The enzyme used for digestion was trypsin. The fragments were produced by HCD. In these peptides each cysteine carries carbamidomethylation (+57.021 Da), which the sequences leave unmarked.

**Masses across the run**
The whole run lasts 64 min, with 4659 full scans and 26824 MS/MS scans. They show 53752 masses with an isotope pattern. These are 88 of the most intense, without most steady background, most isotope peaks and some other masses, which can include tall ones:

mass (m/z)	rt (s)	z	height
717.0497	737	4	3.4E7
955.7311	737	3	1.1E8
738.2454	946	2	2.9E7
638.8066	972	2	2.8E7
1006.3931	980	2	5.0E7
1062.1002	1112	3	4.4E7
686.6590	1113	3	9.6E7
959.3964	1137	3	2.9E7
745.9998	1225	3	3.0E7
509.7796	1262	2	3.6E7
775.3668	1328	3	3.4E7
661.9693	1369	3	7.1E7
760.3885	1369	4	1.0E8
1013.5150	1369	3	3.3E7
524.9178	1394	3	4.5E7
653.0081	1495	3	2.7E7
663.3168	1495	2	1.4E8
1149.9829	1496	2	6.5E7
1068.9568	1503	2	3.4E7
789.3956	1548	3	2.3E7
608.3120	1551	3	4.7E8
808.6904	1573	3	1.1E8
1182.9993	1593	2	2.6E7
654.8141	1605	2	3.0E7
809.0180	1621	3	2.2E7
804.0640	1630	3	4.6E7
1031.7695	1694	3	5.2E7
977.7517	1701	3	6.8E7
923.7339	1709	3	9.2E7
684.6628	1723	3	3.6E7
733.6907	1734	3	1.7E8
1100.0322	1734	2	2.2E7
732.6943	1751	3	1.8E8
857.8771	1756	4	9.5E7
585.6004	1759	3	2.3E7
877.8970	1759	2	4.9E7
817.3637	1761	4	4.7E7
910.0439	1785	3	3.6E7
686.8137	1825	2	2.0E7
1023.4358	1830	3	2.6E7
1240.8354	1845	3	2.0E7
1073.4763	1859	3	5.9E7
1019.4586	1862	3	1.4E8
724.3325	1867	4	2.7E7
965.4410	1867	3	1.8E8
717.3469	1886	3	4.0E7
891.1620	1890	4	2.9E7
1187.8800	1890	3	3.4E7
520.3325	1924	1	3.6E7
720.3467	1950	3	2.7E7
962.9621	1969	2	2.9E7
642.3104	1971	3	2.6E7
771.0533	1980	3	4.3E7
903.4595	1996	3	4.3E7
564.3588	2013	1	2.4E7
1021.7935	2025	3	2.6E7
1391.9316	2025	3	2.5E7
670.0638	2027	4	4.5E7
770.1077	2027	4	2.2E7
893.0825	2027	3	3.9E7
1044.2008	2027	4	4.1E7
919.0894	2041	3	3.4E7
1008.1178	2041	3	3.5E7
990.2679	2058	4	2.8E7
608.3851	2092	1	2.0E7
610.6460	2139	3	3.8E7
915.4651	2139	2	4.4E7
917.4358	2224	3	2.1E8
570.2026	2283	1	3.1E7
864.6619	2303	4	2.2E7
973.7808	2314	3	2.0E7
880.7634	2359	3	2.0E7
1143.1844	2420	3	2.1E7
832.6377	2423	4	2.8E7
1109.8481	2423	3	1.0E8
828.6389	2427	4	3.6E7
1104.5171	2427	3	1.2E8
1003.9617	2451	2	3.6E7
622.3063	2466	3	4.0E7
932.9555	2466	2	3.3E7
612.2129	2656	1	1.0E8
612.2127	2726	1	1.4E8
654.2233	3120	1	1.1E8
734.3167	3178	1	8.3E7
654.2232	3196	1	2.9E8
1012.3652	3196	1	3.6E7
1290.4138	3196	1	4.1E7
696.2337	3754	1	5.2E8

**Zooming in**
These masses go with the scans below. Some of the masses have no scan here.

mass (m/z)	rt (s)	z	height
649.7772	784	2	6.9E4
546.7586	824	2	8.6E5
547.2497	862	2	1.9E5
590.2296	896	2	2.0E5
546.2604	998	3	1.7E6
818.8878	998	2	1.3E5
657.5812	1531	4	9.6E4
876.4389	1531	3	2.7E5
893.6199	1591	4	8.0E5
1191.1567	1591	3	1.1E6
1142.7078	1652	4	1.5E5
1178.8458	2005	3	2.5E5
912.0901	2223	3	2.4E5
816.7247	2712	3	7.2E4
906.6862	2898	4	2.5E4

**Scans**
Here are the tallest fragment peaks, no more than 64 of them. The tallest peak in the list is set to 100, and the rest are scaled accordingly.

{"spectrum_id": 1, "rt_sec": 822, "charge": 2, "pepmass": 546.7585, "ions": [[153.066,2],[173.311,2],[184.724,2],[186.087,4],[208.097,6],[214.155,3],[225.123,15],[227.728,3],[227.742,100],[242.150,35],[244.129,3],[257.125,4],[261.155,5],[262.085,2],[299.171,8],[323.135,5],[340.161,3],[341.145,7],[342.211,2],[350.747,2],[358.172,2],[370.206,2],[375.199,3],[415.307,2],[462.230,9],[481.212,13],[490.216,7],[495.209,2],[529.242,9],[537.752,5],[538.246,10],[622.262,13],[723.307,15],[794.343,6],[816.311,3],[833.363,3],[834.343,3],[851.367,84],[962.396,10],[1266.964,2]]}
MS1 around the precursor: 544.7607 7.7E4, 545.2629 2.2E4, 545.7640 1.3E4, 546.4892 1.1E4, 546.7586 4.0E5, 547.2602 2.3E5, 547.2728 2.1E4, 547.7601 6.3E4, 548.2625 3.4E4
Annotated peaks: 261.155 is y2; 375.199 is y3; 462.230 is y4; 622.262 is y5; 723.307 is y6; 794.343 is y7; 851.367 is y8; 490.216 is y9++; 242.150 is b2; 299.171 is b3; 370.206 is b4; 244.129 is y2-NH3; 358.172 is y3-NH3; 833.363 is y8-H2O; 834.343 is y8-NH3; 962.396 is y9-NH3; 481.212 is y9-H2O++; 225.123 is b2-NH3; 214.155 is a2; 342.211 is a4; 537.752 is prec-H2O++; 538.246 is prec-NH3++; 186.087 is int QG; 257.125 is int QGA; 262.085 is int TC
Peptide: LQGATCSNNK (confidence 99%)

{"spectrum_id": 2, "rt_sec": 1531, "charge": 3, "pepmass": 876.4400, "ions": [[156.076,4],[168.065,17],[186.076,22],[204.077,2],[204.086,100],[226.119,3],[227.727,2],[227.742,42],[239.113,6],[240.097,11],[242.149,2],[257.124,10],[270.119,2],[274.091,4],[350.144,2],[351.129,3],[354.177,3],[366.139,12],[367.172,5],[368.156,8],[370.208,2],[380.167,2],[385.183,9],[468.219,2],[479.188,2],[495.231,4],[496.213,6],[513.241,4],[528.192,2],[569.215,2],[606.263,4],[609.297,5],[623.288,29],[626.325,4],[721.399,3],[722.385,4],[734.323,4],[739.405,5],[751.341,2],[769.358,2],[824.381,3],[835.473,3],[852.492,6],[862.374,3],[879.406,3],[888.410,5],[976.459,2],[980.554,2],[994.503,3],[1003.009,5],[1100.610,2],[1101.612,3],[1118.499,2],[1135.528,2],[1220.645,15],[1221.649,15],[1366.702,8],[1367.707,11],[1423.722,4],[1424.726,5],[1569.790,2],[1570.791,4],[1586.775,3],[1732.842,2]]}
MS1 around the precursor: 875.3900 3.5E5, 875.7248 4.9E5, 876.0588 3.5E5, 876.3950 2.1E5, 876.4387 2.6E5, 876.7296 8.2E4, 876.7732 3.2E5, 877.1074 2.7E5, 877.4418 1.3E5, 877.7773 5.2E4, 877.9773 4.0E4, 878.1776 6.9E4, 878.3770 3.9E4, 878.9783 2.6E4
Annotated peaks: 156.076 is y1; 270.119 is y2; 623.288 is y5; 751.341 is y6; 879.406 is y7; 1135.528 is y9; 824.381 is y13++; 888.410 is y14++; 257.124 is b2; 385.183 is b3; 513.241 is b4; 626.325 is b5; 739.405 is b6; 852.492 is b7; 980.554 is b8; 380.167 is y3-H2O; 606.263 is y5-NH3; 734.323 is y6-NH3; 862.374 is y7-NH3; 1118.499 is y9-NH3; 239.113 is b2-H2O; 240.097 is b2-NH3; 367.172 is b3-H2O; 368.156 is b3-NH3; 495.231 is b4-H2O; 496.213 is b4-NH3; 609.297 is b5-NH3; 721.399 is b6-H2O; 722.385 is b6-NH3; 835.473 is b7-NH3; 354.177 is int QQP; 370.208 is int QQL; 468.219 is int PQQN
Peptide: QQQQLLIQQQQQQQQQPQQNH (confidence 99%)

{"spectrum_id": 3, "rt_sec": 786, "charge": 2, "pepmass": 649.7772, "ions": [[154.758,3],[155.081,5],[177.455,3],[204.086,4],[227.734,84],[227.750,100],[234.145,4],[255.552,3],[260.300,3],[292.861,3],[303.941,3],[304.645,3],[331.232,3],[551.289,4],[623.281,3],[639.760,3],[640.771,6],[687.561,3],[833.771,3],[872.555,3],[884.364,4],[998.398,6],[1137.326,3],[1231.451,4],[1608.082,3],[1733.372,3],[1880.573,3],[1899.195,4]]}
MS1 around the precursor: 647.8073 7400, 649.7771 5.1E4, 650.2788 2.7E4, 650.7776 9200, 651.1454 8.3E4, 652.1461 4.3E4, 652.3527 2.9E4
Annotated peaks: 234.145 is y2; 623.281 is y5; 884.364 is y7; 998.398 is y8; 640.771 is prec-H2O++
Peptide: AGATNTCTQCSK (confidence 90%)

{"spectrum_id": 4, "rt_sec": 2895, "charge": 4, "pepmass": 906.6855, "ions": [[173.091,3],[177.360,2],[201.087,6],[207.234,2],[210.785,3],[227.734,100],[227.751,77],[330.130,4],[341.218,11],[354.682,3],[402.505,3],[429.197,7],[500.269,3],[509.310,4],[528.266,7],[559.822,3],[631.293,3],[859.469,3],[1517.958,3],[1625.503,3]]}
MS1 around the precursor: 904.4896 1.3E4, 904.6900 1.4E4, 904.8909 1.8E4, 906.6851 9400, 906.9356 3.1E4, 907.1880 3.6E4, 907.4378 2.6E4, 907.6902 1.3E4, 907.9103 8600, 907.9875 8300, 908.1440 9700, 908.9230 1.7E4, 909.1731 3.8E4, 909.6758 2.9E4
Annotated peaks: 341.218 is y3; 509.310 is y5; 201.087 is b2; 330.130 is b3; 429.197 is b4; 528.266 is b5; 173.091 is a2; 500.269 is a5
Peptide: AEEVVPPAMYQFSQYVCQQTGLEMSQLPAPPK (confidence 60%)

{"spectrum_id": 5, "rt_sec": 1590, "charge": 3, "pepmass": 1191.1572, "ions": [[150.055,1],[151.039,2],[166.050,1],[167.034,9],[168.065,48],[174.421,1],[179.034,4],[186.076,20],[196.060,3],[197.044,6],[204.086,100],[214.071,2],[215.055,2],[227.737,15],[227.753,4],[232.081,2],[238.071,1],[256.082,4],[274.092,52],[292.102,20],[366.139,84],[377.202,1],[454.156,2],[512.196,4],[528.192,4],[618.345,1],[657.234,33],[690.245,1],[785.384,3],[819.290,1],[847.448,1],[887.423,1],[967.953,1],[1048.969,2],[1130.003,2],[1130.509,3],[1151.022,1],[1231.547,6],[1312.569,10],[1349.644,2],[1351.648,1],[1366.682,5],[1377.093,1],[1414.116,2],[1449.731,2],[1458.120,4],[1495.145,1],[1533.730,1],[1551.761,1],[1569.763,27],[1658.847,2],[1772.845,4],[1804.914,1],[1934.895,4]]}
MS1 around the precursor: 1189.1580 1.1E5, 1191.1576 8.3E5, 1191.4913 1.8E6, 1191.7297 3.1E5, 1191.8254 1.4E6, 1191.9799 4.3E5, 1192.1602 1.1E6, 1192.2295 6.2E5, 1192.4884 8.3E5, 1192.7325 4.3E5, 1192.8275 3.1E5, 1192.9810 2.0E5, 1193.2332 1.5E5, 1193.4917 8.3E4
Annotated peaks: 377.202 is y3; 618.345 is y5; 847.448 is y7; 168.065 is HexNAc-2H2O oxonium; 186.076 is HexNAc-H2O oxonium; 204.086 is HexNAc oxonium; 274.092 is NeuAc-H2O oxonium; 292.102 is NeuAc oxonium; 366.139 is HexHexNAc oxonium; 528.192 is Hex2HexNAc oxonium; 657.234 is HexHexNAcNeuAc oxonium; 785.384 is Y1++; 967.953 is Y3++; 1048.969 is Y4++; 1130.003 is Y5++; 1366.682 is Y0; 1569.763 is Y1; 1772.845 is Y2; 1934.895 is Y3; 1130.509 is Y5++ isotope
Peptide: YLNETQQLTEK, glycosylated (about 2205 Da of glycan, composition uncertain) (confidence 90%)

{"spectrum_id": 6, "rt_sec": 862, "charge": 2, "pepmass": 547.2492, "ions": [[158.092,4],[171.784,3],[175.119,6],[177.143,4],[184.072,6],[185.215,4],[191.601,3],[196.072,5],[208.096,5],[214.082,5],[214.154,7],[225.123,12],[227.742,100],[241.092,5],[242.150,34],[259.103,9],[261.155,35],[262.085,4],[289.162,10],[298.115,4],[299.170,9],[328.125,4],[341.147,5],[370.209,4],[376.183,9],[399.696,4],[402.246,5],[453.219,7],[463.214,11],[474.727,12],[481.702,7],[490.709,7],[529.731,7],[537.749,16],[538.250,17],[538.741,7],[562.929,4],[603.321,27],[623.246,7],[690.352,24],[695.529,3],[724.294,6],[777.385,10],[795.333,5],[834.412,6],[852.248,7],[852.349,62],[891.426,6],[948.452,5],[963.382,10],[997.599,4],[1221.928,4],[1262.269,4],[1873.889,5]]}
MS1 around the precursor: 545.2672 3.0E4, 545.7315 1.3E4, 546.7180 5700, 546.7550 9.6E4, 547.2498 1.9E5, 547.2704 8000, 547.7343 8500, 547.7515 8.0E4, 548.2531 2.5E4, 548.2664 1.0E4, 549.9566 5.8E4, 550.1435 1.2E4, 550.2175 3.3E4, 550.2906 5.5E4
Compared with scan 1, the neutral mass is about 0.98 Da heavier. Shared peaks include that scan's b2, b3, b4 and y2. Moved by the same mass: that scan's y3 to 376.183, y4 to 463.214, y5 to 623.246, y6 to 724.294, y7 to 795.333.
Annotated peaks: 261.155 is y2; 376.183 is y3; 463.214 is y4; 623.246 is y5; 724.294 is y6; 795.333 is y7; 852.349 is y8; 490.709 is y9++; 242.150 is b2; 299.170 is b3; 370.209 is b4; 963.382 is y9-NH3; 481.702 is y9-H2O++; 225.123 is b2-NH3; 214.154 is a2; 538.250 is prec-H2O++; 538.741 is prec-NH3++; 262.085 is int TC
Peptide: LQGATCSN(deam)NK (confidence 90%) or LQGATCSNN(deam)K (confidence 5%)

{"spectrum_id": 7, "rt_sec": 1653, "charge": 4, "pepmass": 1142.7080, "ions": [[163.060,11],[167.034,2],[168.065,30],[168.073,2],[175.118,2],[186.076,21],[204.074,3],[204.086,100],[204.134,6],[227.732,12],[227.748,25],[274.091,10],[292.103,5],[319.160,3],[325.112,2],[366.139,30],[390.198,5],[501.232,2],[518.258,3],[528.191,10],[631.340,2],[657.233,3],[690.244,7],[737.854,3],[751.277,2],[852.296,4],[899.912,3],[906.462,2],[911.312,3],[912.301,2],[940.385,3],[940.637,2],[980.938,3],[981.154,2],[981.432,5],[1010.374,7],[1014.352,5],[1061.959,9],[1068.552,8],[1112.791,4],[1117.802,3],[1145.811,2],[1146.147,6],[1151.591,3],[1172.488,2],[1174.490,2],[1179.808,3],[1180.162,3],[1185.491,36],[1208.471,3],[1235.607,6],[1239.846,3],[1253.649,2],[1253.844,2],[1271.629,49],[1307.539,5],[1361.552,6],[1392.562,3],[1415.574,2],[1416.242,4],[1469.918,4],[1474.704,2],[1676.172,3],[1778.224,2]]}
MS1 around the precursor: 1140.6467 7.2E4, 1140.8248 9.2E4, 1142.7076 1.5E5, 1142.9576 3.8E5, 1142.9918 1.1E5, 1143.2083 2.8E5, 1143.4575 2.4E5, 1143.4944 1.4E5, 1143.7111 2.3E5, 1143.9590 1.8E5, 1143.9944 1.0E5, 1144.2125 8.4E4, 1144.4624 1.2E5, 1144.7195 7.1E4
Annotated peaks: 204.134 is y2; 319.160 is y3; 390.198 is y4; 518.258 is y5; 631.340 is y6; 906.462 is y8; 751.277 is b6; 911.312 is b7; 1010.374 is b8; 1208.471 is b10; 1392.562 is b12; 501.232 is y5-NH3; 168.065 is HexNAc-2H2O oxonium; 186.076 is HexNAc-H2O oxonium; 204.086 is HexNAc oxonium; 366.139 is HexHexNAc oxonium; 528.191 is Hex2HexNAc oxonium; 1117.802 is Y0+++; 1185.491 is Y1+++; 1676.172 is Y0++
Peptide: MGCQHHCVPTPSGPTCYCNNSFQLQADGK, glycosylated (about 1216 Da of glycan, composition uncertain) (confidence 90%)

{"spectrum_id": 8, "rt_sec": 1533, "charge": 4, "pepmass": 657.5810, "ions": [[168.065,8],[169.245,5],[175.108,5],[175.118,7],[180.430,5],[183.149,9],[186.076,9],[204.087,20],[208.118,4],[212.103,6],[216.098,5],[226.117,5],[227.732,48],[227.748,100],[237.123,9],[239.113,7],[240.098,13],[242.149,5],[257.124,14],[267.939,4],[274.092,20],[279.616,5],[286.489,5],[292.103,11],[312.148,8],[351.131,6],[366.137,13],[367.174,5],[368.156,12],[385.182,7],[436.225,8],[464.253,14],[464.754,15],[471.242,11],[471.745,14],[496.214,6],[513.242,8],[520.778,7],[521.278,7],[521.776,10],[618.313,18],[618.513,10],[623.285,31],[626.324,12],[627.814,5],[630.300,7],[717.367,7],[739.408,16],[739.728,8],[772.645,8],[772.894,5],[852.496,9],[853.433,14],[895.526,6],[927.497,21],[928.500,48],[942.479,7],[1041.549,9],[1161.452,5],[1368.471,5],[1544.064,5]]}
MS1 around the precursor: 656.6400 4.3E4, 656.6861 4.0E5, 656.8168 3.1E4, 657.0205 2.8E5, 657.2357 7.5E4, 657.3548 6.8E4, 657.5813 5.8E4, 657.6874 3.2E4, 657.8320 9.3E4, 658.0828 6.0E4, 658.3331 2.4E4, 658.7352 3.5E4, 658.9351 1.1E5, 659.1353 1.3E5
Same neutral mass as scan 2, in a different charge state and at about the same time. The peaks in common include that scan's b2, b3, b4, b5, b6, b7 and y5.
Annotated peaks: 623.285 is y5; 312.148 is y5++; 257.124 is b2; 385.182 is b3; 513.242 is b4; 626.324 is b5; 739.408 is b6; 852.496 is b7; 239.113 is b2-H2O; 240.098 is b2-NH3; 367.174 is b3-H2O; 368.156 is b3-NH3; 496.214 is b4-NH3
Peptide: QQQQLLIQQQQQQQQQPQQNH (confidence 90%)

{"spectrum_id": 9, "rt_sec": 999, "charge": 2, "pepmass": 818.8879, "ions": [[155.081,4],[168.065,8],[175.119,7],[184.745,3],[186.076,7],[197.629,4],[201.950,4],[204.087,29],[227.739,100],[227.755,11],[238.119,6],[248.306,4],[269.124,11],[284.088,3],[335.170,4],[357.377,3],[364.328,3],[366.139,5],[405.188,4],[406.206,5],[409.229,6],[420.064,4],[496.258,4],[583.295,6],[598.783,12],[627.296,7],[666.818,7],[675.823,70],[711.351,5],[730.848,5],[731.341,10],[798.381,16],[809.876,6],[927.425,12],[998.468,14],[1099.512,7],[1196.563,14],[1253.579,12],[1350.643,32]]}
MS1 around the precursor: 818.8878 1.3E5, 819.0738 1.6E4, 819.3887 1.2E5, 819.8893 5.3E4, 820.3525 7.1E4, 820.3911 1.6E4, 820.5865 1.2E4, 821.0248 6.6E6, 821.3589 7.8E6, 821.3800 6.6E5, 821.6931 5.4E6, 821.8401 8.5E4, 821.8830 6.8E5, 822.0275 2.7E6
Annotated peaks: 175.119 is y1; 409.229 is y3; 496.258 is y4; 583.295 is y5; 711.351 is y6; 798.381 is y7; 927.425 is y8; 998.468 is y9; 1099.512 is y10; 1196.563 is y11; 598.783 is y11++; 1253.579 is y12; 627.296 is y12++; 1350.643 is y13; 675.823 is y13++; 666.818 is y13-H2O++; 730.848 is y14-H2O++; 731.341 is y14-NH3++; 269.124 is b3-H2O; 809.876 is prec-H2O++; 155.081 is int PG
Peptide: ASQPGPTAESQSSPHR (confidence 99%)

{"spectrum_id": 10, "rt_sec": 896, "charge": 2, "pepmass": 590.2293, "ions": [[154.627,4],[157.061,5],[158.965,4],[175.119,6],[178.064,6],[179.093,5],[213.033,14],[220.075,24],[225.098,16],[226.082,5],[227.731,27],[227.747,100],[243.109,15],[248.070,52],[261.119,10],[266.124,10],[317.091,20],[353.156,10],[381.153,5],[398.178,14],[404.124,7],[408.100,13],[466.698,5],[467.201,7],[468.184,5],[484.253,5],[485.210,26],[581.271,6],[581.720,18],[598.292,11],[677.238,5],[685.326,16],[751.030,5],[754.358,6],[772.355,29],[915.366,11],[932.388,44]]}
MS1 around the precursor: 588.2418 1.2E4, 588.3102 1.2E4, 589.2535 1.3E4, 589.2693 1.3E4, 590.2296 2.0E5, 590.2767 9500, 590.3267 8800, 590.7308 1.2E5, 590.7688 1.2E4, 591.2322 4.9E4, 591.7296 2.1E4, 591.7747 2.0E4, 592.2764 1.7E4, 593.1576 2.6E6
Annotated peaks: 261.119 is y2; 398.178 is y3; 485.210 is y4; 598.292 is y5; 685.326 is y6; 772.355 is y7; 932.388 is y8; 466.698 is y8++; 248.070 is b2; 408.100 is b3; 243.109 is y2-H2O; 381.153 is y3-NH3; 467.201 is y4-H2O; 468.184 is y4-NH3; 581.271 is y5-NH3; 915.366 is y8-NH3; 677.238 is b6-H2O; 220.075 is a2; 581.720 is prec-NH3++; 225.098 is int SH; 266.124 is int HQ; 353.156 is int SHQ
Peptide: SCCSSISHQN (confidence 99%)

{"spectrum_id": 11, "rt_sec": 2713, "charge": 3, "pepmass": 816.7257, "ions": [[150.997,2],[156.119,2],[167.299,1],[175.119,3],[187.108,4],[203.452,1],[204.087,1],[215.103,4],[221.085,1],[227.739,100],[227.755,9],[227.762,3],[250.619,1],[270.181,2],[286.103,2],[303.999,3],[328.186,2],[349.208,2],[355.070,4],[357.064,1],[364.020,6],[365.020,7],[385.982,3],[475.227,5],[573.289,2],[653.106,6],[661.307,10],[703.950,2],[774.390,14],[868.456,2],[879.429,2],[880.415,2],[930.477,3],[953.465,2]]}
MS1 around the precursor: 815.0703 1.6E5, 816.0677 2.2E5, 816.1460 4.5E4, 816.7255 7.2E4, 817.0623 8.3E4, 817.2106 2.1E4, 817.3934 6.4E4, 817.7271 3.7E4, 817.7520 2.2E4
Annotated peaks: 175.119 is y1; 475.227 is y4; 661.307 is y5; 774.390 is y6; 930.477 is y8; 215.103 is b2; 328.186 is b3; 868.456 is b9; 187.108 is a2; 270.181 is int VLG
Peptide: DVLGQAQGVLFDCDGVLWNGER (confidence 90%)

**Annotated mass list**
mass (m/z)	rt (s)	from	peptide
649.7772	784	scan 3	AGATNTCTQCSK
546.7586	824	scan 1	LQGATCSNNK
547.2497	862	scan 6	LQGATCSN(deam)NK (site uncertain)
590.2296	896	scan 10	SCCSSISHQN
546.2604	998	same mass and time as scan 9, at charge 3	ASQPGPTAESQSSPHR
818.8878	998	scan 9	ASQPGPTAESQSSPHR
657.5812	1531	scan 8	QQQQLLIQQQQQQQQQPQQNH
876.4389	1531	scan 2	QQQQLLIQQQQQQQQQPQQNH
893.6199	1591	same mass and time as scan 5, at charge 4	YLNETQQLTEK with an N-glycan of about 2205 Da, composition not settled
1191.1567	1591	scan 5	YLNETQQLTEK, glycosylated (about 2205 Da of glycan, composition uncertain)
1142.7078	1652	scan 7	MGCQHHCVPTPSGPTCYCNNSFQLQADGK with an N-glycan of about 1216 Da, composition not settled
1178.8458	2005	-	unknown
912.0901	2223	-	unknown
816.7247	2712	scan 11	DVLGQAQGVLFDCDGVLWNGER
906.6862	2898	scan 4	AEEVVPPAMYQFSQYVCQQTGLEMSQLPAPPK (uncertain)